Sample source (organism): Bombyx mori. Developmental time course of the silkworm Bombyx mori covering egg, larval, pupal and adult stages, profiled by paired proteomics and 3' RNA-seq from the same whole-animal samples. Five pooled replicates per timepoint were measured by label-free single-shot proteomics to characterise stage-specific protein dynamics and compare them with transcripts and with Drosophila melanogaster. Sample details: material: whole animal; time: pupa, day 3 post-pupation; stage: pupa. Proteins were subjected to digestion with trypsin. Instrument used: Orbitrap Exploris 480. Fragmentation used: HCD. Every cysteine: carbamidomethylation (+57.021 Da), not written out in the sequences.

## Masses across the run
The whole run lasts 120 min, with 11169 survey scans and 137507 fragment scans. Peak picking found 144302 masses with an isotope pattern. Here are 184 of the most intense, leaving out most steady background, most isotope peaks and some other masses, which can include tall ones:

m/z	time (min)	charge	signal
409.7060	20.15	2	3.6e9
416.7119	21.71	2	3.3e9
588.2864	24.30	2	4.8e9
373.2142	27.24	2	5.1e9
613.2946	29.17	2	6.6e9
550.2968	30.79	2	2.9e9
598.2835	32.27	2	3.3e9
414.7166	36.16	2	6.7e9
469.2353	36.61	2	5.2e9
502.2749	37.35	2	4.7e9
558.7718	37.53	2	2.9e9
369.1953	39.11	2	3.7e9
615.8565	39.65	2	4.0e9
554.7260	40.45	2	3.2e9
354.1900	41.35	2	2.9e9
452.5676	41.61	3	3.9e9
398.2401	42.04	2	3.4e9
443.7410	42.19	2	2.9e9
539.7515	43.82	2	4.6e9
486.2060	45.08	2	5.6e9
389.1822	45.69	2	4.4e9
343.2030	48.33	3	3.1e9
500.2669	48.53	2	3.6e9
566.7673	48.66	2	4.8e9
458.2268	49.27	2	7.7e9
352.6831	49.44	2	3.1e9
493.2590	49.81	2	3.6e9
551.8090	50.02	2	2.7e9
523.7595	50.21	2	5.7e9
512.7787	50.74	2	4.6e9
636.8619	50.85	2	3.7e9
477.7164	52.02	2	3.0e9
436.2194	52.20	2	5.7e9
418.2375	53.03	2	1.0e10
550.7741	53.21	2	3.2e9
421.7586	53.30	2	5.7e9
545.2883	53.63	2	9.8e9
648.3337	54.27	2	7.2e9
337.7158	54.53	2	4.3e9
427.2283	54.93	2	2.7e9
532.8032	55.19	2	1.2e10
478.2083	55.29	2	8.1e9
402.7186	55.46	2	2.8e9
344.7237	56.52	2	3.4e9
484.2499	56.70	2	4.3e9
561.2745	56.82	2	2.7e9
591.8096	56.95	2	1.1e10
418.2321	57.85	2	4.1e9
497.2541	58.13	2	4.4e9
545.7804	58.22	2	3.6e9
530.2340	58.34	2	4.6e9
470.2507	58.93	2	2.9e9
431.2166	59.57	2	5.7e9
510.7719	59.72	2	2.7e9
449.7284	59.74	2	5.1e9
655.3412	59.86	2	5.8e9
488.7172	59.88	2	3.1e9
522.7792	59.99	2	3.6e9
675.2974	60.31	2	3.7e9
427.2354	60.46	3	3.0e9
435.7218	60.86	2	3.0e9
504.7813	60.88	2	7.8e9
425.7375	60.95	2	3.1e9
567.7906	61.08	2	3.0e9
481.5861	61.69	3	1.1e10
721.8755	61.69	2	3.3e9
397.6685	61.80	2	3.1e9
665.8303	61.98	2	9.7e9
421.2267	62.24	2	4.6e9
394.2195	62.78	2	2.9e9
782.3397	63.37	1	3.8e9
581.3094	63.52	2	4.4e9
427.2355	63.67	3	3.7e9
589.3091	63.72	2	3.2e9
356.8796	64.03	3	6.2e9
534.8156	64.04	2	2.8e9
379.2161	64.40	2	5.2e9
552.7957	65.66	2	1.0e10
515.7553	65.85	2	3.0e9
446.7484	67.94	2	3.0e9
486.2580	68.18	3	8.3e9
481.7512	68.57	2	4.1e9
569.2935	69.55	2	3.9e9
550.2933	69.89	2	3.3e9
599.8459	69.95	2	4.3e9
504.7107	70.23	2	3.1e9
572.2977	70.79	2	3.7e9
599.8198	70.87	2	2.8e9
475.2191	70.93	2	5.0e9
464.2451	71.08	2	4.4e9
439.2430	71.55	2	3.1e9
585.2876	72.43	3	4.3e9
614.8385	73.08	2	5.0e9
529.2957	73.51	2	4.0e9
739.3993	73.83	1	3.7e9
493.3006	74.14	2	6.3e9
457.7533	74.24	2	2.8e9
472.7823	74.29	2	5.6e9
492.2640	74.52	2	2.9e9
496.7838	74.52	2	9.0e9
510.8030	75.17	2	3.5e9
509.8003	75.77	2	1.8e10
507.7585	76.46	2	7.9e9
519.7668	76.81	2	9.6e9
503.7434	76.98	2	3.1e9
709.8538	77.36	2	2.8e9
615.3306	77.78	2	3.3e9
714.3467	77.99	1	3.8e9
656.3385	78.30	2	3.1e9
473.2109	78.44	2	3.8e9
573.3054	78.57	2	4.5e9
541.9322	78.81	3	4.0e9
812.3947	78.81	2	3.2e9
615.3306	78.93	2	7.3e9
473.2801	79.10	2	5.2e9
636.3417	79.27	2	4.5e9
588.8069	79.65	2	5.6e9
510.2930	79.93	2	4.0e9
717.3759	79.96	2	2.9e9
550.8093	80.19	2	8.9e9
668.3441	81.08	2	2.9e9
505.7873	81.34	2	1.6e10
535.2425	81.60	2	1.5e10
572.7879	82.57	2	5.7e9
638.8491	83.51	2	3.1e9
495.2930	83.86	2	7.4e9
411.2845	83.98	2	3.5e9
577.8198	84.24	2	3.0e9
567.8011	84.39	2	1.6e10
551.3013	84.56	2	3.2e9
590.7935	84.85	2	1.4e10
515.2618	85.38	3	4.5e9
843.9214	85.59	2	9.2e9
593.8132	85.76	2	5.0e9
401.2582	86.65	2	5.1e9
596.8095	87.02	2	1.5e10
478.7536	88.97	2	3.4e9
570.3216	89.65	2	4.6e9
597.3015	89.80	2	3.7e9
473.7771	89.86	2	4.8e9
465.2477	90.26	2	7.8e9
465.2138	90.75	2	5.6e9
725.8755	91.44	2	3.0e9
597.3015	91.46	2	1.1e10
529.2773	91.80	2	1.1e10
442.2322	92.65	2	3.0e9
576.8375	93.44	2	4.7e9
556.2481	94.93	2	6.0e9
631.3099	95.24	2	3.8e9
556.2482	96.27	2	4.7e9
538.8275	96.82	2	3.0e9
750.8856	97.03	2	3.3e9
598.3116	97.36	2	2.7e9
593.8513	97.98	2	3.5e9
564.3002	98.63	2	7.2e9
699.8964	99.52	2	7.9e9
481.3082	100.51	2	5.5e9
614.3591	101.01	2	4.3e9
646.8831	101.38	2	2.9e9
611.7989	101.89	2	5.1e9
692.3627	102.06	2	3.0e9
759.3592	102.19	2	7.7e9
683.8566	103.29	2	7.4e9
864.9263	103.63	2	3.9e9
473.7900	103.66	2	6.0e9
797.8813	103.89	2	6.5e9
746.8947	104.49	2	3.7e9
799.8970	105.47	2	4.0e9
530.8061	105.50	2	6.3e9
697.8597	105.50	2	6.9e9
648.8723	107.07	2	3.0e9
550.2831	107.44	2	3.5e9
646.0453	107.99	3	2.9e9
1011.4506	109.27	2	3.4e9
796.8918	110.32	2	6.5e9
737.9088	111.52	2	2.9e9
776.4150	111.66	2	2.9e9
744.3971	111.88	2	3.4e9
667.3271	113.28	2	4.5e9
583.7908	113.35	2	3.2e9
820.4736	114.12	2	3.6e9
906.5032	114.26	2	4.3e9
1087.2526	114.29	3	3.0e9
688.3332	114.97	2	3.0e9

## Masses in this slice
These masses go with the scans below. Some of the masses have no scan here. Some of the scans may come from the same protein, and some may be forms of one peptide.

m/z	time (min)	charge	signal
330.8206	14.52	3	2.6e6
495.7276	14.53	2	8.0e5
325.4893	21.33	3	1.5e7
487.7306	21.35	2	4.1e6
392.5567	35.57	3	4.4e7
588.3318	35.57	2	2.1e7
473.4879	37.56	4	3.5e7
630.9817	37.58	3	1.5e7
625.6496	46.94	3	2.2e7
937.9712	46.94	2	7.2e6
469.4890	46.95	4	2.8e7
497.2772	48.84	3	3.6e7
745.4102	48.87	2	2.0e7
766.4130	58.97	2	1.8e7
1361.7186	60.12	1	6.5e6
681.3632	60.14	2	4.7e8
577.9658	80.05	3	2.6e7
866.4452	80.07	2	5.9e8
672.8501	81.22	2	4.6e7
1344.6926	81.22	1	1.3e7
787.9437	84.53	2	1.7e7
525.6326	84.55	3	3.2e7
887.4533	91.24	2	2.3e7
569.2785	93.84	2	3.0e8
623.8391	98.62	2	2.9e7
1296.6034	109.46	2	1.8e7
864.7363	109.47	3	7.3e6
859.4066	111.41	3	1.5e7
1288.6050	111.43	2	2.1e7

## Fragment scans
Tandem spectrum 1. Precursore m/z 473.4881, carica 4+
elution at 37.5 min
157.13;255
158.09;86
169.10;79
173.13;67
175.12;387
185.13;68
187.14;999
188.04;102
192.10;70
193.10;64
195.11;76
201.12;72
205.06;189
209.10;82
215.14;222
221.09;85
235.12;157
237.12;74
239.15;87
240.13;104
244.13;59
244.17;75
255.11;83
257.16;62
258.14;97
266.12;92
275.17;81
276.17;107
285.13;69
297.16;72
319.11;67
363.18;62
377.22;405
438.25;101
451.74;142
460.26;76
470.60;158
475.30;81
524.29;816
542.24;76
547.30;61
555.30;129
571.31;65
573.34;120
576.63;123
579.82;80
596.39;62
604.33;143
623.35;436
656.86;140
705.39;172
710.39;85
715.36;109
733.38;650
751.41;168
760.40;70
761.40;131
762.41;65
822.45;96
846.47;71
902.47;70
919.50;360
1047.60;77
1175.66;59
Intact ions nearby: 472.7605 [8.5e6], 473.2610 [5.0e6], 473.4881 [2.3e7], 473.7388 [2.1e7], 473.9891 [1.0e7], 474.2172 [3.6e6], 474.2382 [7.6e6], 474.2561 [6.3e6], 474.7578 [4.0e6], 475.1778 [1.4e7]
Best candidate: YGM[Oxidation]NPHQKPAQVFTTR - 99%
Protein: Bifunctional purine biosynthesis protein ATIC (A0A8R2HNV9)
Peaks accounted for: y4 524.29, y5 623.35, y3 377.22, y1 175.12, y8 919.50, int(GM[Oxidation]) 205.06, y12++ 705.39, y6 751.41, y12+++ 470.60, int(PH) 235.12, y8-NH3++ 451.74, y11++ 656.86, y15+++ 576.63, y2 276.17, y11+++ 438.25, y7 822.45, int(HQ) 266.12, y1-NH3 158.09, b2 221.09, y10-NH3++ 579.82, int(PA) 169.10, y9 1047.60, y8++ 460.26, int(PAQ) 297.16, y8-NH3 902.47, int(GM[Oxidation]N) 319.11, y13++ 762.41, a2 193.10, int(PHQ) 363.18, y10 1175.66

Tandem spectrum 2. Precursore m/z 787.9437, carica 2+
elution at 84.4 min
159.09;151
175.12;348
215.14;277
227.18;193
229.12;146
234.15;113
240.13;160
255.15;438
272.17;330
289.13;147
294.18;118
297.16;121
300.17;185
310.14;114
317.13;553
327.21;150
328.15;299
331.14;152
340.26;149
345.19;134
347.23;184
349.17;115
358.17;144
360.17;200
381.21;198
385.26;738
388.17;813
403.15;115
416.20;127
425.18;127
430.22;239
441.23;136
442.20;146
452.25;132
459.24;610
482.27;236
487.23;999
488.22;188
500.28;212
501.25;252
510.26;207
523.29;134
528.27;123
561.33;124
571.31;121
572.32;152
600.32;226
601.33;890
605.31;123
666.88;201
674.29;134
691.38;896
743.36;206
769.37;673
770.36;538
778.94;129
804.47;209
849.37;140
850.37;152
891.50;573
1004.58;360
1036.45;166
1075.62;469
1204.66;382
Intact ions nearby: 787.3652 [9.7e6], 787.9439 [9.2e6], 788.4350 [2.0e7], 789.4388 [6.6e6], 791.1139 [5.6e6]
Best candidate: ELKEALSLPAAASFK - 99%
Protein: Bifunctional purine biosynthesis protein ATIC (A0A8R2HNV9)
Peaks accounted for: y7 691.38, y9 891.50, y11 1075.62, y12 1204.66, y10 1004.58, a2 215.14, b4-H2O 482.27, b4 500.28, y8 804.47, y13++ 666.88, y3 381.21, int(PAA) 240.13, y5 523.29, y4 452.25, precursor-H2O++ 778.94, b5 571.31, y2 294.18

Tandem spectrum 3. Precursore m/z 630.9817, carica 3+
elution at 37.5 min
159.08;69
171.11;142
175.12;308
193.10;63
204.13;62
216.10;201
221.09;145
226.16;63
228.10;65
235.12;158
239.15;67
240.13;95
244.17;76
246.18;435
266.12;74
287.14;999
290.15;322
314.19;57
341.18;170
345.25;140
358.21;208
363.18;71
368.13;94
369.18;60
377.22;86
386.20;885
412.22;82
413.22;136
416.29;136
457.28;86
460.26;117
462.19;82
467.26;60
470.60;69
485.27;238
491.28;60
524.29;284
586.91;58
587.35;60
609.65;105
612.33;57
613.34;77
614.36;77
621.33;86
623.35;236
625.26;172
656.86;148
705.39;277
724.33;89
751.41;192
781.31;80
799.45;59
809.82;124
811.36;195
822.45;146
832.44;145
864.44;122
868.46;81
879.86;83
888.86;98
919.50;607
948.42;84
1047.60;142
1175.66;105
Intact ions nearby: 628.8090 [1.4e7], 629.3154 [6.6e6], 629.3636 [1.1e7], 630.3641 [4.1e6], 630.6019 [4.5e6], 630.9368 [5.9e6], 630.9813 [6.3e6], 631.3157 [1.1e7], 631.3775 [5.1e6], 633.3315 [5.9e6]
The same neutral mass as scan 1, in a different charge state and at about the same time. Recurring here: that scan's y6, y7, y8, y8++, y9, y10, y11++ and y12++.
Best candidate: YGM[Oxidation]NPHQKPAQVFTTR - 99%
Protein: Bifunctional purine biosynthesis protein ATIC (A0A8R2HNV9)
Peaks accounted for: y8 919.50, y1 175.12, y4 524.29, y12++ 705.39, y5 623.35, y6 751.41, y11++ 656.86, y7 822.45, b2 221.09, y15-CH4SO++ 832.44, y9 1047.60, y15++ 864.44, y8++ 460.26, y10 1175.66, precursor-CH4SO+++ 609.65, b3 368.13, y3 377.22, int(PHQ) 363.18, a2 193.10, int(PHQK) 491.28

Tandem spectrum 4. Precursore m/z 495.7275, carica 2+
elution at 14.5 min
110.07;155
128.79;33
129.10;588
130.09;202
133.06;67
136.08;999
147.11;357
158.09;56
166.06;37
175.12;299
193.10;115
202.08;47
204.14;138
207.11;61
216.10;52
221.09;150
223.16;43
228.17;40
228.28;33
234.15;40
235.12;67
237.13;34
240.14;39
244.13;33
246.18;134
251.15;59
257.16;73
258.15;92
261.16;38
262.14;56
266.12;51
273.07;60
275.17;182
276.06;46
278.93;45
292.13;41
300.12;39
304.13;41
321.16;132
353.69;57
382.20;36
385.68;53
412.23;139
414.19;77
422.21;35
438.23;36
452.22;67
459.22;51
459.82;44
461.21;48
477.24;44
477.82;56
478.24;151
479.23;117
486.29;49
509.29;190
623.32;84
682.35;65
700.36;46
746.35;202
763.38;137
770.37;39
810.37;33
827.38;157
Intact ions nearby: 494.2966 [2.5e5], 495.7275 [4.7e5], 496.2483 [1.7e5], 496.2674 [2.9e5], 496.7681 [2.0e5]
Against scan 3, this peptide measures about 900.48 Da lighter. Shared peaks include that scan's b2. Moved by the same mass, divided by the ion's charge: that scan's y9 to 147.11 (y1 here), y10 to 275.17 (y2 here), y15++ to 414.19 (y7++ here).
Best candidate: YGM[Oxidation]NPHQK - 99%
Protein: Bifunctional purine biosynthesis protein ATIC (A0A8R2HNV9)
Peaks accounted for: imm(Y) 136.08, y1-H2O 129.10, y1 147.11, y1-NH3 130.09, y4 509.29, y2 275.17, y7 827.38, imm(H) 110.07, b2 221.09, y3 412.23, a2 193.10, y2-NH3 258.15, y5 623.32, y7++ 414.19, y2-H2O 257.16, y6-CH4SO++ 353.69, y6++ 385.68, int(HQ) 266.12, b3-CH4SO 304.13, y6 770.37, y7-CH4SO++ 382.20, y7-NH3 810.37

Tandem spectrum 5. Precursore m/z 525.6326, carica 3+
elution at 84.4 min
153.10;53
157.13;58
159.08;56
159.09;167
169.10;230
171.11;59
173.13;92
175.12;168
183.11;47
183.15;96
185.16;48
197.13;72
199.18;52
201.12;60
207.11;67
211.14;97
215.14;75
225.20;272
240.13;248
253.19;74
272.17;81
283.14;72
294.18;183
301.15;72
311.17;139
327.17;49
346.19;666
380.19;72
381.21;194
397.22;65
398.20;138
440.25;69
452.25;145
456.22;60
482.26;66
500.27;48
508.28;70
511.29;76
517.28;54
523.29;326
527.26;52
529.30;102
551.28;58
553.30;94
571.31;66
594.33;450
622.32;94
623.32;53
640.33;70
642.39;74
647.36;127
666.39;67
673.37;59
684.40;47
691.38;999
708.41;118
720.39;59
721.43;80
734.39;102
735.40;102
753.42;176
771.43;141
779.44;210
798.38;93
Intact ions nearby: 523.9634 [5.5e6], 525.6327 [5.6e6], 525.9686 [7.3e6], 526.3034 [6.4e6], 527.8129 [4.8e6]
The same neutral mass as scan 2, at another charge and at about the same time. Shared peaks include scan 2's b4, b5, y2, y3, y4, y5 and y7.
Best candidate: ELKEALSLPAAASFK - 99%
Protein: Bifunctional purine biosynthesis protein ATIC (A0A8R2HNV9)
Peaks accounted for: y7 691.38, y7++ 346.19, y6 594.33, y5 523.29, int(PAA) 240.13, int(PA) 169.10, y3 381.21, y2 294.18, b7-H2O 753.42, y4 452.25, b7 771.43, int(PAAA) 311.17, int(PAAAS) 398.20, int(LP) 211.14, int(LP-CO) 183.15, b5-H2O 553.30, int(LS-CO) 173.13, a2 215.14, int(AAAS) 301.15, b6-H2O 666.39, b5 571.31, b4-H2O 482.26, int(LS) 201.12, y7-H2O 673.37, int(AS) 159.08, b4 500.27, int(LS-H2O) 183.11, b6 684.40

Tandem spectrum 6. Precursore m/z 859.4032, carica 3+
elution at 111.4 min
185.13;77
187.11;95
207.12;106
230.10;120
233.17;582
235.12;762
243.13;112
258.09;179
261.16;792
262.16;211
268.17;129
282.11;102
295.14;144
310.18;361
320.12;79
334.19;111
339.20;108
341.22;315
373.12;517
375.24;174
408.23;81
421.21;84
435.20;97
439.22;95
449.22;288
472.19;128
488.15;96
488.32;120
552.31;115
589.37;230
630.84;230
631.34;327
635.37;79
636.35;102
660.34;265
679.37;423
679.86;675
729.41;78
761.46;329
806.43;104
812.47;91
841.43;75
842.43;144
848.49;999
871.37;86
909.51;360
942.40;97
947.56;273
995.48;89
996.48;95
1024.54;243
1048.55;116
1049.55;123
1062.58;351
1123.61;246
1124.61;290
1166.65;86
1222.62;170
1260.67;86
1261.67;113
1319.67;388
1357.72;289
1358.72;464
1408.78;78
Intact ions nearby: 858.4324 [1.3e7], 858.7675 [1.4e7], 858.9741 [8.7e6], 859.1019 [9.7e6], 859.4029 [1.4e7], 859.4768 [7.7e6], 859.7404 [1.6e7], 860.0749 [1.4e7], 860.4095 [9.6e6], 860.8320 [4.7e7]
Best candidate: MSSFGDFVALSDPCDVSTATIISR - 90%
Protein: Bifunctional purine biosynthesis protein ATIC (A0A8R2HNV9)
Peaks accounted for: y8 848.49, int(DPC) 373.12, y12 1319.67, y10 1062.58, y7 761.46, y9 947.56, y12++ 660.34, y5 589.37, y3 375.24, y11 1222.62, int(PCDV) 472.19, y4 488.32, b9 942.40, int(DPCD) 488.15, b8 871.37, int(FGD) 320.12
Further peaks fit a co-eluting peptide: FLVPHVDPFILEYK (2+, m/z 858.97): b2 261.16, y2 310.18, y3 439.22, y4 552.31, y7 909.51, y8 1024.54, y9 1123.61, y10 1260.67, y11 1357.72

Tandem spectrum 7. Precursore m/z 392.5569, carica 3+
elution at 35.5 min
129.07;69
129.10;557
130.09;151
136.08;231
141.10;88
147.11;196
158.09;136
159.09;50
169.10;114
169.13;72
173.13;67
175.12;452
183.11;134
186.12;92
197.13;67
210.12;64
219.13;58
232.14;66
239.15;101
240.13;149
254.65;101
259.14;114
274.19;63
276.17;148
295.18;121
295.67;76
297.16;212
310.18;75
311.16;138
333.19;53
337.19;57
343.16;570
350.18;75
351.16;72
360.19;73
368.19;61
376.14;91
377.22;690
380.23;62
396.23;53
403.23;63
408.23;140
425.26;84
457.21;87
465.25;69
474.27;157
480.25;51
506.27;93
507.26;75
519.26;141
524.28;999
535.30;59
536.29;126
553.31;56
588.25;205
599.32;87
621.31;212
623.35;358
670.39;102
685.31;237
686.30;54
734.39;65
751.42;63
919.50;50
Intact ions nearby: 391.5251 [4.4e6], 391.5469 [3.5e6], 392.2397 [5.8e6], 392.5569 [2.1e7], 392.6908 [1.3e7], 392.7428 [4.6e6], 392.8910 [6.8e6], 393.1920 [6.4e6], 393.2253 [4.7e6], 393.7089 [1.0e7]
Compared with scan 3, this peptide measures about 715.27 Da lighter. Recurring here: that scan's y1, y3, y4, y5 and y8.
Best candidate: QKPAQVFTTR - 99%
Protein: Bifunctional purine biosynthesis protein ATIC (A0A8R2HNV9)
Peaks accounted for: y4 524.28, y3 377.22, y1 175.12, y5 623.35, int(PAQ) 297.16, b2-NH3 240.13, y2 276.17, b4-NH3 408.23, y1-NH3 158.09, b5-NH3 536.29, y2-NH3 259.14, b3-NH3++ 169.10, b2-H2O 239.15, y4-H2O 506.27, b4 425.26, y4-NH3 507.26, y3-NH3 360.19, y6-NH3 734.39, b5-H2O 535.30, b3-NH3 337.19, b5 553.31, int(PAQV) 396.23, y8 919.50

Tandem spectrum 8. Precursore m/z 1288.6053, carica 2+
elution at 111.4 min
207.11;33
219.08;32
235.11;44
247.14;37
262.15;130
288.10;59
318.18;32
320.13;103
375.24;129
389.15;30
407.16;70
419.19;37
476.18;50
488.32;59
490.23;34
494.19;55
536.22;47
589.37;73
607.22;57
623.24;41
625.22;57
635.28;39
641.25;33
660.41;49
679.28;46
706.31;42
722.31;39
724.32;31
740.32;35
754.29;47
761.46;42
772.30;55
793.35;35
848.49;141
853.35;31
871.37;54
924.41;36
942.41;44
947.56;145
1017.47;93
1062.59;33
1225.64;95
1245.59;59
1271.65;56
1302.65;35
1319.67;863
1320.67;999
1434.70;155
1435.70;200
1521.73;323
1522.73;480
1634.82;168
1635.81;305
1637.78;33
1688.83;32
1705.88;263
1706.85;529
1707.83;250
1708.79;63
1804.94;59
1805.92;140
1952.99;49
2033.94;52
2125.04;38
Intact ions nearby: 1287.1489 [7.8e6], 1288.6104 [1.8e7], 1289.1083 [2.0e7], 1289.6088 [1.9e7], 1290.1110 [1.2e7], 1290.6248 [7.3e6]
Same neutral mass as scan 6, at another charge and at about the same time. The peaks in common include scan 6's y3, y4, y5, y7, y8, y9, y10 and y12.
Best candidate: MSSFGDFVALSDPCDVSTATIISR - 99%
Protein: Bifunctional purine biosynthesis protein ATIC (A0A8R2HNV9)
Peaks accounted for: y12 M+1 1320.67, y12 1319.67, y14 M+1 1522.73, y14 1521.73, y15 M+1 1635.81, y13 M+1 1435.70, y15 1634.82, y13 1434.70, y9 947.56, y8 848.49, y2 262.15, y3 375.24, int(FGD) 320.13, y5 589.37, int(SFGD) 407.16, y4 488.32, y17 1804.94, b3-H2O 288.10, b6 625.22, b6-H2O 607.22, b7 772.30, b8 871.37, y6 660.41, b7-H2O 754.29, int(SF) 235.11, b9 942.41, y7 761.46, int(FV) 247.14, int(GDFV) 419.19, b9-H2O 924.41, y12-NH3 1302.65, int(SF-CO) 207.11, y10 1062.59, b2 219.08, int(FVA) 318.18, y16-NH3 1688.83, b8-H2O 853.35

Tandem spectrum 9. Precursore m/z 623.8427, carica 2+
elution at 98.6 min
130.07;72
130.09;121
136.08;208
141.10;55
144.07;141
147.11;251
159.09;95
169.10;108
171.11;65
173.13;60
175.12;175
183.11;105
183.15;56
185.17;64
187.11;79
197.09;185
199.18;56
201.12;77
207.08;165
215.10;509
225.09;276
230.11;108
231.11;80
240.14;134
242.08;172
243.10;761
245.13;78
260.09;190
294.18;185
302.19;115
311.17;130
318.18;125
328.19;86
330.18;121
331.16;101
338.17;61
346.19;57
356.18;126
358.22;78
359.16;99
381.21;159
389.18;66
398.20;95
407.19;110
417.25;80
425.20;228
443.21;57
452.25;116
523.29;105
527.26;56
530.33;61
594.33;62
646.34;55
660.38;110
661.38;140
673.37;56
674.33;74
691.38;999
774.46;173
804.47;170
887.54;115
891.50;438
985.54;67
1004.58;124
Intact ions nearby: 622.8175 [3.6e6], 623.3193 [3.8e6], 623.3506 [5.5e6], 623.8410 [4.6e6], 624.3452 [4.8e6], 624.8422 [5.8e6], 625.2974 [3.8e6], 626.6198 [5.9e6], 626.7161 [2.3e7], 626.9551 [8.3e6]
Relative to scan 2, the neutral mass is about 328.20 Da lighter. The peaks in common include that scan's y2, y3, y4, y5, y7, y8, y9 and y10.
Best candidate: [Acetyl]-EALSLPAAASFK - 80%
Protein: Bifunctional purine biosynthesis protein ATIC (A0A8R2HNV9), if the peptide is right
Peaks accounted for: y7 691.38, b2 243.10, a2 215.10, y9 891.50, b2-H2O 225.09, y1 147.11, b4-H2O 425.20, y2 294.18, y8 804.47, y3 381.21, a1 144.07, int(PAA) 240.14, int(PAAA) 311.17, b3 356.18, y10 1004.58, y1-NH3 130.09, y4 452.25, int(PA) 169.10, int(AAS) 230.11, int(LS-H2O) 183.11, y5 523.29, int(PAAAS) 398.20, a3 328.19, int(LS) 201.12, y6 594.33, b3-H2O 338.17, int(LS-CO) 173.13, y7++ 346.19, b4 443.21, y7-H2O 673.37, int(PA-CO) 141.10

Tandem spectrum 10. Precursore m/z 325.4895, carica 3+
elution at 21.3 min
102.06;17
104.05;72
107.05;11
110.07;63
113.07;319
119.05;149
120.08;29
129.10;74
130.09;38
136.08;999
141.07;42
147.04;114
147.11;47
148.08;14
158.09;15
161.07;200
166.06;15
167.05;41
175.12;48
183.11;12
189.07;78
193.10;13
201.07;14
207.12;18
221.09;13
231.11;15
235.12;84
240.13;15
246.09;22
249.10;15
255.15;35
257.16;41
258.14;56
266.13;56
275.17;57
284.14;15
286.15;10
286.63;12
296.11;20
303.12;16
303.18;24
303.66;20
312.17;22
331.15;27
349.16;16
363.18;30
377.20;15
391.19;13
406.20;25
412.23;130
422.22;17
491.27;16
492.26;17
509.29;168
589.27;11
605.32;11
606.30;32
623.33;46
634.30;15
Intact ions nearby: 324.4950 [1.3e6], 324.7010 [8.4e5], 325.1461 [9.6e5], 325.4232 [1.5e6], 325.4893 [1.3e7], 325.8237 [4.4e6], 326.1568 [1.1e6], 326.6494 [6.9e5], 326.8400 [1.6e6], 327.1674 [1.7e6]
Relative to scan 4, the neutral mass is about 15.99 Da lighter. Recurring here: scan 4's b2, y1, y2, y3, y4 and y5. Shifted by that mass, divided by the ion's charge: scan 4's y7++ to 406.20.
Best candidate: YGMNPHQK - 99%
Protein: Bifunctional purine biosynthesis protein ATIC (A0A8R2HNV9)
Peaks accounted for: imm(Y) 136.08, int(GM-CO) 161.07, y4 509.29, y3 412.23, int(PH) 235.12, int(GM) 189.07, y1-H2O 129.10, imm(M) 104.05, imm(H) 110.07, y2 275.17, y2-NH3 258.14, int(HQ) 266.13, y1 147.11, y5 623.33, y2-H2O 257.16, y1-NH3 130.09, y4++ 255.15, y5-NH3 606.30, int(PHQ) 363.18, y7++ 406.20, int(MN) 246.09, y5++ 312.17, y5-NH3++ 303.66, int(PH-CO) 207.12, y4-NH3 492.26, int(NPH) 349.16, int(GMN) 303.12, y4-H2O 491.27, a2 193.10, b2 221.09

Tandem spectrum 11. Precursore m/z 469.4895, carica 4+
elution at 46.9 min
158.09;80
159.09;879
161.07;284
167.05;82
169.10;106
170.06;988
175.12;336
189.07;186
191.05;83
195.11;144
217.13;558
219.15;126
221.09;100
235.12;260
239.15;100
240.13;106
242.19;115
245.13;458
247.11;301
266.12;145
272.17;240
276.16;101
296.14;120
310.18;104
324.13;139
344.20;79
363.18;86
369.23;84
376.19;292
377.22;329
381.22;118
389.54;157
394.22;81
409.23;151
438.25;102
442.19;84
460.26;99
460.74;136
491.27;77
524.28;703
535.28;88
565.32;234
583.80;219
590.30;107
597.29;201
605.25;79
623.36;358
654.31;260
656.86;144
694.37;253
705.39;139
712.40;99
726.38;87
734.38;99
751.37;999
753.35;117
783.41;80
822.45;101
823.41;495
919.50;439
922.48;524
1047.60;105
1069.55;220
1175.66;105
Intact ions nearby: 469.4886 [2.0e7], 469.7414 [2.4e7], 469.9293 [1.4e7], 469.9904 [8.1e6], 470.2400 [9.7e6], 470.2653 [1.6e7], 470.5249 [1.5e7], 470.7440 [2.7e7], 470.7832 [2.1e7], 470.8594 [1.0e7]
Relative to scan 3, the neutral mass is about 15.99 Da lighter. Shared peaks include scan 3's y5, y7, y8, y8++, y9, y10, y11++ and y12++.
Best candidate: YGMNPHQKPAQVFTTR - 99%
Protein: Bifunctional purine biosynthesis protein ATIC (A0A8R2HNV9)
Peaks accounted for: y4 524.28, y8 919.50, y5 623.36, y1 175.12, y3 377.22, y11++ 656.86, y12++ 705.39, y10 1175.66, y9 1047.60, y11+++ 438.25, y7 822.45, y2 276.16, b2 221.09, y6-NH3 734.38, y8++ 460.26, int(HQK) 394.22, y1-NH3 158.09, int(PHQK) 491.27
Further peaks fit a co-eluting peptide: LKPFVEEGVHPR (3+, m/z 469.93): b2 242.19, y2 272.17, y3 409.23, y5 565.32, y6 694.37, y7 823.41, y8 922.48, y9 1069.55

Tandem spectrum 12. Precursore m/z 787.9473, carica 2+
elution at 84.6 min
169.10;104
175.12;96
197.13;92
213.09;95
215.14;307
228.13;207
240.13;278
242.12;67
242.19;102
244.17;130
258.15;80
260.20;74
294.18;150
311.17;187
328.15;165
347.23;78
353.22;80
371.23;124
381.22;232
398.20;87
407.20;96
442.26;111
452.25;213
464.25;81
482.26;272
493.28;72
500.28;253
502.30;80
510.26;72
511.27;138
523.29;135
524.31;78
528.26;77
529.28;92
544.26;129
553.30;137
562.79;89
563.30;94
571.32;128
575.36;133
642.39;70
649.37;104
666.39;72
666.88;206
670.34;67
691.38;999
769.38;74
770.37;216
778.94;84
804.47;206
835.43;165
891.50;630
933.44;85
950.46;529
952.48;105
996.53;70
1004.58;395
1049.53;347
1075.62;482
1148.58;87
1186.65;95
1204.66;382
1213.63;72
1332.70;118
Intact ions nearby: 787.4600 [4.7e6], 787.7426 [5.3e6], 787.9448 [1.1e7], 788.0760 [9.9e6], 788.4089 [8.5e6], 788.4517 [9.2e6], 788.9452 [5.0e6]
Same neutral mass as scan 5, in a different charge state and at about the same time. The peaks in common include scan 5's b4, b5, y2, y3, y4, y5 and y7.
Best candidate: ELKEALSLPAAASFK - 99%
Protein: Bifunctional purine biosynthesis protein ATIC (A0A8R2HNV9)
Peaks accounted for: y7 691.38, y9 891.50, y11 1075.62, y10 1004.58, y12 1204.66, a2 215.14, int(PAA) 240.13, b4-H2O 482.26, b4 500.28, y3 381.22, y4 452.25, y13++ 666.88, y8 804.47, int(PAAA) 311.17, y2 294.18, b5-H2O 553.30, y5 523.29, b5 571.32, b3 371.23, int(PA) 169.10, int(LK) 242.19, y12-H2O 1186.65, int(PAAAS) 398.20, precursor-H2O++ 778.94, int(KE) 258.15, b3-H2O 353.22, b6-H2O 666.39

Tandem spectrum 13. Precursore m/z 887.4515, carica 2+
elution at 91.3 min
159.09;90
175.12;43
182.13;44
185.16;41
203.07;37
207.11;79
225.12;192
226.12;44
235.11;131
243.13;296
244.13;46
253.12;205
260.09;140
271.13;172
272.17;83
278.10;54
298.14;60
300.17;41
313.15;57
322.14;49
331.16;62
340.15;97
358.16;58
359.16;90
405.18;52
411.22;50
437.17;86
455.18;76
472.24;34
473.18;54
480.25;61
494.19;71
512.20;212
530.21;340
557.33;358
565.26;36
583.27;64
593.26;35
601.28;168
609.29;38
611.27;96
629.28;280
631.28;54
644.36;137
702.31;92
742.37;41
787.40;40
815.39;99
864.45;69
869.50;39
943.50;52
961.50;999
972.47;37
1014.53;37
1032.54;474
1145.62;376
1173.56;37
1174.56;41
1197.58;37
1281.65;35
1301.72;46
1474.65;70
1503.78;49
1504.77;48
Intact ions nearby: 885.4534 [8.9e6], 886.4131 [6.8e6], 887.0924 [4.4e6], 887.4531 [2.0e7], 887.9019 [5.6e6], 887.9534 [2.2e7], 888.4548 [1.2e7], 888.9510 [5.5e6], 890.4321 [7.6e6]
Best candidate: [Acetyl]-EVSDGVIAPGYSPEALK - 85%
Protein: Bifunctional purine biosynthesis protein ATIC (A0A8R2HNV9)
Peaks accounted for: y9 961.50, y10 1032.54, y11 1145.62, y5 557.33, b5 530.21, a2 243.13, b6 629.28, b5-H2O 512.20, b2-H2O 253.12, b2 271.13, a6 601.28, int(SDG) 260.09, y6 644.36, b3-H2O 340.15, b6-H2O 611.27, int(VSDG) 359.16, b4-H2O 455.18, y8 864.45, int(PEA) 298.14, b3 358.16, int(PGYSPE) 631.28, b4 473.18, y9-H2O 943.50, int(PGYS) 405.18, int(PEAL) 411.22, y15 1503.78, y13 1301.72, int(APG) 226.12, b7 742.37, int(SD) 203.07, y10-H2O 1014.53

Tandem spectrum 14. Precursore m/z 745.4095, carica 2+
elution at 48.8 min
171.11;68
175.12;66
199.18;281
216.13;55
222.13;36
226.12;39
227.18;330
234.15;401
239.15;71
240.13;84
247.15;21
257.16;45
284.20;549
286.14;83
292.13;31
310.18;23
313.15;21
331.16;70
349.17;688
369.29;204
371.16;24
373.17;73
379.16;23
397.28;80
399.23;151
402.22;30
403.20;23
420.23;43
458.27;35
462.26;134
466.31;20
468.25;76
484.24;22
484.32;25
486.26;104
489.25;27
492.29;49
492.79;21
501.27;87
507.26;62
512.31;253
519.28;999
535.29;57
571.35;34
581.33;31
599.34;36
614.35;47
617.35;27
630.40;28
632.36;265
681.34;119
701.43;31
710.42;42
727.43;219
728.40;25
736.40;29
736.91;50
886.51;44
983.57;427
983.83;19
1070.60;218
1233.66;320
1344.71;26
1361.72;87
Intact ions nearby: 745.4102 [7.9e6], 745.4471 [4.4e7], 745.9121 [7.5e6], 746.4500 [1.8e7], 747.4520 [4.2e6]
Best candidate: KQYSPGQAQLTLR - 99%
Protein: Bifunctional purine biosynthesis protein ATIC (A0A8R2HNV9)
Peaks accounted for: y9 983.57, y11 1233.66, y10 1070.60, y12 1361.72, b2-NH3 240.13, b2-H2O 239.15, y1 175.12, b4 507.26, precursor-NH3++ 736.91, y9++ 492.29, b2 257.16, y8 886.51, b3 420.23, y6 701.43, b3-H2O 402.22, precursor-H2O++ 736.40, y5 630.40, b4-H2O 489.25, int(QYS) 379.16, b3-NH3 403.20

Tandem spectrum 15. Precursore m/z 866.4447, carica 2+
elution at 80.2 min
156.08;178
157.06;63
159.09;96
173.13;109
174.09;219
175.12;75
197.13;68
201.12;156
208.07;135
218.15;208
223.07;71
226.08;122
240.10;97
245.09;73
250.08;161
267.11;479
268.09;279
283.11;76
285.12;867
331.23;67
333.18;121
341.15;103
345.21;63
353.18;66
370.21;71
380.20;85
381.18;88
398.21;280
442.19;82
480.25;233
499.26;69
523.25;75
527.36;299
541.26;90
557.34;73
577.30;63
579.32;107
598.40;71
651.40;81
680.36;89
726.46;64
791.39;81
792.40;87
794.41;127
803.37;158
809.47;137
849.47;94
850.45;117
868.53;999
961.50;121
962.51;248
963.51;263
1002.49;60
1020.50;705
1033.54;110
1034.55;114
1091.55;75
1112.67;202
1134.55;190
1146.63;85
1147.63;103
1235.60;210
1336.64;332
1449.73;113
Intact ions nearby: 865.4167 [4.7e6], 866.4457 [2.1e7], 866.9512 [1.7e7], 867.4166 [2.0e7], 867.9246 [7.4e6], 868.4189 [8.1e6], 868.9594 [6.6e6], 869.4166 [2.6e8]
Best candidate: EVSDGVIAPGYSPEALK - 60%
Protein: Bifunctional purine biosynthesis protein ATIC (A0A8R2HNV9), if the peptide is right
Peaks accounted for: a2 201.12, y9 961.50, y5 557.34, y3 331.23

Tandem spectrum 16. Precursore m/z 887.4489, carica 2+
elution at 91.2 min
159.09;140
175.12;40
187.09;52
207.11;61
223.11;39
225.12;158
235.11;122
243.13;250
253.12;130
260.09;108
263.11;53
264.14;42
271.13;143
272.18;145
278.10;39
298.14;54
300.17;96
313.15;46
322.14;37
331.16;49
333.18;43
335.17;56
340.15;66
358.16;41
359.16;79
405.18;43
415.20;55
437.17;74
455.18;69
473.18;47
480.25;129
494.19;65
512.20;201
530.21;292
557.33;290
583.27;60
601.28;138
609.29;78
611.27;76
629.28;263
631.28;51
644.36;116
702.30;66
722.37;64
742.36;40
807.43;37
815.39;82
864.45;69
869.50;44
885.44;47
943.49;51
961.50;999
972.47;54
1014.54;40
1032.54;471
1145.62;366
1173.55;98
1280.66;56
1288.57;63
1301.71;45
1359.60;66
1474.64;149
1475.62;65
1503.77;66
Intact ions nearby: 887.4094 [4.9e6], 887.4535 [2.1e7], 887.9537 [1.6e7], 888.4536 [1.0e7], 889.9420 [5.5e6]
Same precursor as scan 13 and at about the same time. The peaks in common include that scan's y5, y6, y8, y9, y10, y11, y13 and y15.
Best candidate: [Acetyl]-EVSDGVIAPGYSPEALK - 85%
Protein: Bifunctional purine biosynthesis protein ATIC (A0A8R2HNV9)
Peaks accounted for: y9 961.50, y10 1032.54, y11 1145.62, b5 530.21, y5 557.33, b6 629.28, a2 243.13, b5-H2O 512.20, b2 271.13, a6 601.28, b2-H2O 253.12, y6 644.36, int(SDG) 260.09, int(VSDG) 359.16, b6-H2O 611.27, y8 864.45, b4-H2O 455.18, y15 1503.77, b3-H2O 340.15, int(PEA) 298.14, y9-H2O 943.49, int(PGYSPE) 631.28, y13 1301.71, int(PGYS) 405.18, b3 358.16, y10-H2O 1014.54, b7 742.36, y7 807.43

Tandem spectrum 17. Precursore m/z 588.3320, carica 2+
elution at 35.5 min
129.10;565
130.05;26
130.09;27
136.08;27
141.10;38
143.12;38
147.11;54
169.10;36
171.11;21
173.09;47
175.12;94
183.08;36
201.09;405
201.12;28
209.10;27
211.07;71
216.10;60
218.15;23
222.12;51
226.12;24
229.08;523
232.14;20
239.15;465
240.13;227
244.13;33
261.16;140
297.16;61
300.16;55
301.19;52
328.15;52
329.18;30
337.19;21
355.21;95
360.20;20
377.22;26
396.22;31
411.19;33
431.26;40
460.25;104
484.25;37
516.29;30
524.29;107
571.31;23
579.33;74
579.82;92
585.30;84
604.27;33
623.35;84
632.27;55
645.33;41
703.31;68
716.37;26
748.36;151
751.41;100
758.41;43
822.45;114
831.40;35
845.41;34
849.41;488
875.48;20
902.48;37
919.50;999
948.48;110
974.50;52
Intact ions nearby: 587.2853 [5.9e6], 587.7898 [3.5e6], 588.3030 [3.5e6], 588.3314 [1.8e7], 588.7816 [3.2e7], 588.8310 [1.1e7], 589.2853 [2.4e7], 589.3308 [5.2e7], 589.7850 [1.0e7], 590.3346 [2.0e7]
Same neutral mass as scan 7, in a different charge state and at about the same time. The peaks in common include that scan's y1, y3, y4, y5 and y8.
Best candidate: QKPAQVFTTR - 99%
Protein: Bifunctional purine biosynthesis protein ATIC (A0A8R2HNV9)
Peaks accounted for: y8 919.50, b2-H2O 239.15, b2-NH3 240.13, y7 822.45, y4 524.29, y8++ 460.25, y6 751.41, y1 175.12, precursor-H2O++ M+1 579.82, y5 623.35, precursor-H2O++ 579.33, int(PAQ) 297.16, y8-NH3 902.48, int(PAQV) 396.22, y3 377.22, b3-NH3 337.19

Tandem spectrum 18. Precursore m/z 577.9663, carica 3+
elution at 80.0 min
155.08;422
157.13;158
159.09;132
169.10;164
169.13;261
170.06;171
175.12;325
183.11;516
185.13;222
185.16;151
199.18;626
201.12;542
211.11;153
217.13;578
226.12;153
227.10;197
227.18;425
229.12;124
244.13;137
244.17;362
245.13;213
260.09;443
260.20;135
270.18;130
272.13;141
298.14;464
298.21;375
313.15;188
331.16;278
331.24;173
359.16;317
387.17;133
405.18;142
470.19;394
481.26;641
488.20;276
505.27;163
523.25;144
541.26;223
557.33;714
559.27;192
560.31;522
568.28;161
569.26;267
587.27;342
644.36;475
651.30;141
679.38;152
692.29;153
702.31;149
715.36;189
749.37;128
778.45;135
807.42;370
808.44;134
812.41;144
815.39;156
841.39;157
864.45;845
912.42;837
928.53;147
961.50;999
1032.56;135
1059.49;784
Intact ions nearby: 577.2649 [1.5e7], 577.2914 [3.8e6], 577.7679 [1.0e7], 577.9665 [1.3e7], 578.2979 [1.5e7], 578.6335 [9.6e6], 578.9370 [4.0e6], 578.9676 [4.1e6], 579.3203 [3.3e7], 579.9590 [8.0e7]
Compared with scan 16, the neutral mass is about 42.01 Da lighter. Shared peaks include scan 16's y5, y6, y7, y8 and y9. Shifted by that mass: that scan's b2 to 229.12, b5 to 488.20, b6 to 587.27.
Best candidate: EVSDGVIAPGYSPEALK - 99%
Protein: Bifunctional purine biosynthesis protein ATIC (A0A8R2HNV9)
Peaks accounted for: y9 961.50, y8 864.45, y5 557.33, y9++ 481.26, a2 201.12, y6 644.36, b3-H2O 298.14, int(SDG) 260.09, b5-H2O 470.19, y7 807.42, b6 587.27, int(VSDG) 359.16, b5 488.20, b6-H2O 569.26, y3 331.24, int(APG) 226.12, b2-H2O 211.11, int(PGYS) 405.18, int(DGV) 272.13, y2 260.20, int(GVI) 270.18, b2 229.12

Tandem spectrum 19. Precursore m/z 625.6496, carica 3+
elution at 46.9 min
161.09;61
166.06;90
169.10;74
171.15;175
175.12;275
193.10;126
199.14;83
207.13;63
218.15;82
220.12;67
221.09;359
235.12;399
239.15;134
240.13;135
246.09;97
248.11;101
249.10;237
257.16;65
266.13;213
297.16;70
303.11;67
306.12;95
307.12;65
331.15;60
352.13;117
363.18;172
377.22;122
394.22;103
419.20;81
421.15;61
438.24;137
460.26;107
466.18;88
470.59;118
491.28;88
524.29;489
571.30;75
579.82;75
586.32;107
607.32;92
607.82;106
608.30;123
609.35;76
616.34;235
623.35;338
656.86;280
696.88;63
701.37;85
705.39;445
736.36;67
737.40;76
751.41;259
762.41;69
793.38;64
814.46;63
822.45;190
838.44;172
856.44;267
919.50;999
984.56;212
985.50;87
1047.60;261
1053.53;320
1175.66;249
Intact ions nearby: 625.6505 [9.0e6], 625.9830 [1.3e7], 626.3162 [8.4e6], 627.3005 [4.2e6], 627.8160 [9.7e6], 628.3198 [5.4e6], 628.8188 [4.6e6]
The same neutral mass as scan 11, in a different charge state and at about the same time. Recurring here: that scan's y5, y7, y8, y8++, y9, y10, y11++ and y12++.
Best candidate: YGMNPHQKPAQVFTTR - 99%
Protein: Bifunctional purine biosynthesis protein ATIC (A0A8R2HNV9)
Peaks accounted for: y8 919.50, y4 524.29, y12++ 705.39, int(PH) 235.12, b2 221.09, y5 623.35, y11++ 656.86, y1 175.12, y15++ 856.44, y9 1047.60, y6 751.41, y10 1175.66, int(HQ) 266.13, y7 822.45, int(PHQ) 363.18, a2 193.10, y3 377.22, b3 352.13, y8++ 460.26, int(HQK) 394.22, int(MN) 246.09, b4 466.18, y15+++ 571.30, y10-NH3++ 579.82, int(PA) 169.10, int(PAQ) 297.16, y13++ 762.41, int(GMN) 303.11, int(QK) 257.16, y12-NH3++ 696.88, int(PH-CO) 207.13

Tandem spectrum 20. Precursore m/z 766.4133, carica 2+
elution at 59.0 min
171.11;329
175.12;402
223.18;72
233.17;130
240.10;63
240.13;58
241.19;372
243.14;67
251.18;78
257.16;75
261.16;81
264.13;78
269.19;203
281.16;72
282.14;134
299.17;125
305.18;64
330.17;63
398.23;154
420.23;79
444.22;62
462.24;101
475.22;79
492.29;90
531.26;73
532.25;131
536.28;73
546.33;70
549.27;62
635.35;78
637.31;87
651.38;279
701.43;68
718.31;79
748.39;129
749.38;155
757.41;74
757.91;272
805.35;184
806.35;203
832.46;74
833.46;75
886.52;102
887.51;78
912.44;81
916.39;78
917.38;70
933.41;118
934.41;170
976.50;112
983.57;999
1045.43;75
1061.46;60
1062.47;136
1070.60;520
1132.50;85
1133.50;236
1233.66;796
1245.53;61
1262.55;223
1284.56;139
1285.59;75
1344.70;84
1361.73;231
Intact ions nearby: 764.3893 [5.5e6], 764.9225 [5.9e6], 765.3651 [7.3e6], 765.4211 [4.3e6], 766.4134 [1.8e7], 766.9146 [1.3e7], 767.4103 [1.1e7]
Relative to scan 14, the neutral mass is about 42.01 Da heavier. Recurring here: scan 14's y1, y6, y8, y9, y9++, y10, y11 and y12. Shifted by that mass: scan 14's b2 to 299.17, b3 to 462.24, b4 to 549.27.
Best candidate: [Acetyl]-KQYSPGQAQLTLR - 90%
Protein: Bifunctional purine biosynthesis protein ATIC (A0A8R2HNV9)
Peaks accounted for: y9 983.57, y11 1233.66, y10 1070.60, y1 175.12, b1 171.11, precursor-NH3++ 757.91, y12 1361.73, b2-NH3 282.14, b4-NH3 532.25, b2 299.17, y8 886.52, b3 462.24, y9++ 492.29, y12-NH3 1344.70, precursor-H2O++ 757.41, b4-H2O 531.26, b2-H2O 281.16, y6 701.43, b3-H2O 444.22, b4 549.27

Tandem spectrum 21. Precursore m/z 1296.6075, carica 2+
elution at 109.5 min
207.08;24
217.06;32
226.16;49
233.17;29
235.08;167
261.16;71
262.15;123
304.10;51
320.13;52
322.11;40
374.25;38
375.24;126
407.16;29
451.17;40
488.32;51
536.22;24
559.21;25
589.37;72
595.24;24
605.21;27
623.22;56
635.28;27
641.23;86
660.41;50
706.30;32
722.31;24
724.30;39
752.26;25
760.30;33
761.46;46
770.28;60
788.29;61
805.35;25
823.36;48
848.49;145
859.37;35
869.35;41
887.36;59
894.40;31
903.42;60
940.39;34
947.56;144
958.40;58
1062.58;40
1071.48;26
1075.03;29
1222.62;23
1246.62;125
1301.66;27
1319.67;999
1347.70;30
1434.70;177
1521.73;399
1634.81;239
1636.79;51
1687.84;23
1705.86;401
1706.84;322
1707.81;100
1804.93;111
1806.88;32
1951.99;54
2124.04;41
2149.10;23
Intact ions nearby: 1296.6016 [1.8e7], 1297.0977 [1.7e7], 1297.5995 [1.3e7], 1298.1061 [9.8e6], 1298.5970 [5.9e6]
Relative to scan 8, the neutral mass is about 16.00 Da heavier. Shared peaks include that scan's y8, y9, y10, y12, y13, y14, y15 and y17. Moved by the same mass: scan 8's b6 to 641.23, b7 to 788.29, b8 to 887.36, b9 to 958.40.
Best candidate: M[Oxidation]SSFGDFVALSDPCDVSTATIISR - 99%
Protein: Bifunctional purine biosynthesis protein ATIC (A0A8R2HNV9)
Peaks accounted for: y12 1319.67, y16 1705.86, y14 1521.73, y15 1634.81, y13 1434.70, b2 235.08, y8 848.49, y9 947.56, y3 375.24, y2 262.15, y17 1804.93, b6 641.23, y5 589.37, b7 788.29, b7-H2O 770.28, b8 887.36, b9 958.40, b6-H2O 623.22, y18 1951.99, int(FGD) 320.13, b3-H2O 304.10, y4 488.32, b8-CH4SO 823.36, y7 761.46, y20 2124.04, b8-H2O 869.35, b4-H2O 451.17, b3 322.11, y10 1062.58, b7-CH4SO 724.30, a8 859.37, b9-H2O 940.39, a7 760.30, b2-H2O 217.06, b9-CH4SO 894.40, int(SFGD) 407.16, y12-H2O 1301.66, b10 1071.48, a2 207.08, y11 1222.62, y16-H2O 1687.84

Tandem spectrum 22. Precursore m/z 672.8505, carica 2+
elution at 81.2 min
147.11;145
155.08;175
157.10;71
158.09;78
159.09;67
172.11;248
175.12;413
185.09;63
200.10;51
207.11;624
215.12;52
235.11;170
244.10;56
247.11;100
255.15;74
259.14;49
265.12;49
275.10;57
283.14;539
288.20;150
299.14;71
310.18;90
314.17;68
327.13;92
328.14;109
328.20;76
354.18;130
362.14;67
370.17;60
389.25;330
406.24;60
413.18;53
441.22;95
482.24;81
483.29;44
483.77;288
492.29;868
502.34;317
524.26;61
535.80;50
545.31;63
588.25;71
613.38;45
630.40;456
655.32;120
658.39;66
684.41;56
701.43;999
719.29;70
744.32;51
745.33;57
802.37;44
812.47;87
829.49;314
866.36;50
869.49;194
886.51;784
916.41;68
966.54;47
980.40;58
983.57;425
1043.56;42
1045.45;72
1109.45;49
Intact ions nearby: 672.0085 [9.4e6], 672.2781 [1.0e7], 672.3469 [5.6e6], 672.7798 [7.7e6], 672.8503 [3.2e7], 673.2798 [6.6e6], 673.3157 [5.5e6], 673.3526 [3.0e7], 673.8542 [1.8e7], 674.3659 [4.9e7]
Against scan 14, the neutral mass is about 145.12 Da lighter. The peaks in common include that scan's y1, y5, y6, y8, y9 and y9++. Moved by the same mass: that scan's b3 to 275.10 (b2 here), b4 to 362.14 (b3 here).
Best candidate: [Gln->pyro-Glu]-QYSPGQAQLTLR - 99%
Protein: Bifunctional purine biosynthesis protein ATIC (A0A8R2HNV9)
Peaks accounted for: y6 701.43, y9++ 492.29, y8 886.51, int(PGQ) 283.14, y5 630.40, y9 983.57, y1 175.12, y3 389.25, y4 502.34, y7 829.49, y9-NH3++ 483.77, int(QA-CO) 172.11, y8-NH3 869.49, int(PG) 155.08, y2 288.20, int(PGQA) 354.18, a2 247.11, y7-NH3 812.47, int(PGQAQ) 482.24, y1-NH3 158.09, int(SP-CO) 157.10, b3 362.14, int(SP) 185.09, y7-H2O++ 406.24, int(SPGQ) 370.17, b2 275.10, int(QA) 200.10, y10++ 535.80, y9-NH3 966.54
Further peaks fit a co-eluting peptide: AYENFMM[Oxidation]MYK (2+, m/z 672.28): y1 147.11, b2 235.11, y2 310.18, y4 588.25, y5 719.29, y6 866.36, y7 980.40, y8 1109.45

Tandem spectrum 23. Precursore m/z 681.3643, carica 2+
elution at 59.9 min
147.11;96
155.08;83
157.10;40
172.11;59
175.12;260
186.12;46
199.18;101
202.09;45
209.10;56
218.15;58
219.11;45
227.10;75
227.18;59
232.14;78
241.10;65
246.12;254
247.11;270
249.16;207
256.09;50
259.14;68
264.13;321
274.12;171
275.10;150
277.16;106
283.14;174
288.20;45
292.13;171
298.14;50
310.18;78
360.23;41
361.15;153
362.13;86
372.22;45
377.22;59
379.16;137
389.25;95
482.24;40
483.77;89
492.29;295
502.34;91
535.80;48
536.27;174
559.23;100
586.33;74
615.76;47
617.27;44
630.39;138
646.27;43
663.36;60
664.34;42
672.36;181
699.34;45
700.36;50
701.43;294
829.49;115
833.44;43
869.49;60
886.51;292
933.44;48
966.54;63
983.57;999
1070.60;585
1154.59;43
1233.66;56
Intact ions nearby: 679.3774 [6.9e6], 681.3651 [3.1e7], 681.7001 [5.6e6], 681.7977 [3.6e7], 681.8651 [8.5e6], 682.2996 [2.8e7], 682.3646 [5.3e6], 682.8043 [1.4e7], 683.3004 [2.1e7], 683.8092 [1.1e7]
Against scan 22, this peptide measures about 17.03 Da heavier. Recurring here: that scan's y4, y5, y6, y7, y8, y9, y9++ and y10++. Moved by the same mass: scan 22's b2 to 292.13, b3 to 379.16.
Best candidate: QYSPGQAQLTLR - 99%
Protein: Bifunctional purine biosynthesis protein ATIC (A0A8R2HNV9)
Peaks accounted for: y9 983.57, y10 1070.60, a2 264.13, y9++ 492.29, y6 701.43, y8 886.51, y1 175.12, precursor-H2O++ 672.36, int(PGQ) 283.14, b2-H2O 274.12, b2 292.13, b3-H2O 361.15, b2-NH3 275.10, y5 630.39, b3 379.16, y7 829.49, y3 389.25, y4 502.34, y9-NH3++ 483.77, b3-NH3 362.13, int(PG) 155.08, y9-NH3 966.54, y8-NH3 869.49, y11 1233.66, y10++ 535.80, y2 288.20, y3-NH3 372.22, int(PGQAQ) 482.24

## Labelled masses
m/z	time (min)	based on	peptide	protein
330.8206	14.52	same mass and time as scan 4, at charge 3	YGM[Oxidation]NPHQK	Bifunctional purine biosynthesis protein ATIC (A0A8R2HNV9)
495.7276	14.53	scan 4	YGM[Oxidation]NPHQK	Bifunctional purine biosynthesis protein ATIC (A0A8R2HNV9)
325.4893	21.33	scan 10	YGMNPHQK	Bifunctional purine biosynthesis protein ATIC (A0A8R2HNV9)
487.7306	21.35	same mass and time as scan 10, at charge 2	YGMNPHQK	Bifunctional purine biosynthesis protein ATIC (A0A8R2HNV9)
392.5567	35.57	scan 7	QKPAQVFTTR	Bifunctional purine biosynthesis protein ATIC (A0A8R2HNV9)
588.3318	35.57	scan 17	QKPAQVFTTR	Bifunctional purine biosynthesis protein ATIC (A0A8R2HNV9)
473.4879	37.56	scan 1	YGM[Oxidation]NPHQKPAQVFTTR	Bifunctional purine biosynthesis protein ATIC (A0A8R2HNV9)
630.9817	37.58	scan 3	YGM[Oxidation]NPHQKPAQVFTTR	Bifunctional purine biosynthesis protein ATIC (A0A8R2HNV9)
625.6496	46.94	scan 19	YGMNPHQKPAQVFTTR	Bifunctional purine biosynthesis protein ATIC (A0A8R2HNV9)
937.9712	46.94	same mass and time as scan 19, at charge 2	YGMNPHQKPAQVFTTR	Bifunctional purine biosynthesis protein ATIC (A0A8R2HNV9)
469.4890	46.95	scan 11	YGMNPHQKPAQVFTTR	Bifunctional purine biosynthesis protein ATIC (A0A8R2HNV9)
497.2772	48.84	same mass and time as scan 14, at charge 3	KQYSPGQAQLTLR	Bifunctional purine biosynthesis protein ATIC (A0A8R2HNV9)
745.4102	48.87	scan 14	KQYSPGQAQLTLR	Bifunctional purine biosynthesis protein ATIC (A0A8R2HNV9)
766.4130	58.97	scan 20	[Acetyl]-KQYSPGQAQLTLR	Bifunctional purine biosynthesis protein ATIC (A0A8R2HNV9)
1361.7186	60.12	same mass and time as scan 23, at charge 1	QYSPGQAQLTLR	Bifunctional purine biosynthesis protein ATIC (A0A8R2HNV9)
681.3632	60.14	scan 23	QYSPGQAQLTLR	Bifunctional purine biosynthesis protein ATIC (A0A8R2HNV9)
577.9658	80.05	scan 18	EVSDGVIAPGYSPEALK	Bifunctional purine biosynthesis protein ATIC (A0A8R2HNV9)
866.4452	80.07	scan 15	EVSDGVIAPGYSPEALK (uncertain)	Bifunctional purine biosynthesis protein ATIC (A0A8R2HNV9), if the peptide is right
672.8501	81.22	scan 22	[Gln->pyro-Glu]-QYSPGQAQLTLR	Bifunctional purine biosynthesis protein ATIC (A0A8R2HNV9)
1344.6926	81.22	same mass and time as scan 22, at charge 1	[Gln->pyro-Glu]-QYSPGQAQLTLR	Bifunctional purine biosynthesis protein ATIC (A0A8R2HNV9)
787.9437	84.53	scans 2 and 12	ELKEALSLPAAASFK	Bifunctional purine biosynthesis protein ATIC (A0A8R2HNV9)
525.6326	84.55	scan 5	ELKEALSLPAAASFK	Bifunctional purine biosynthesis protein ATIC (A0A8R2HNV9)
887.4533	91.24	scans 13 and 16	[Acetyl]-EVSDGVIAPGYSPEALK	Bifunctional purine biosynthesis protein ATIC (A0A8R2HNV9)
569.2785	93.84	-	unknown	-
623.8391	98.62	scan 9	[Acetyl]-EALSLPAAASFK (uncertain)	Bifunctional purine biosynthesis protein ATIC (A0A8R2HNV9), if the peptide is right
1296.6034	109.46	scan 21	M[Oxidation]SSFGDFVALSDPCDVSTATIISR	Bifunctional purine biosynthesis protein ATIC (A0A8R2HNV9)
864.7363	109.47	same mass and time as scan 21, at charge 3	M[Oxidation]SSFGDFVALSDPCDVSTATIISR	Bifunctional purine biosynthesis protein ATIC (A0A8R2HNV9)
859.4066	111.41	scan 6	MSSFGDFVALSDPCDVSTATIISR	Bifunctional purine biosynthesis protein ATIC (A0A8R2HNV9)
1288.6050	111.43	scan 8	MSSFGDFVALSDPCDVSTATIISR	Bifunctional purine biosynthesis protein ATIC (A0A8R2HNV9)

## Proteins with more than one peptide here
- Scans 1, 2, 3, 4, 5, 6, 7, 8, 10, 11, 12, 13, 14, 16, 17, 18, 19, 20, 21, 22 and 23: 8 peptides of Bifunctional purine biosynthesis protein ATIC (A0A8R2HNV9). These scans cover residues 196-224, 253-267 and 310-350 of its 591 residues. Scans 9 and 15 may belong here too.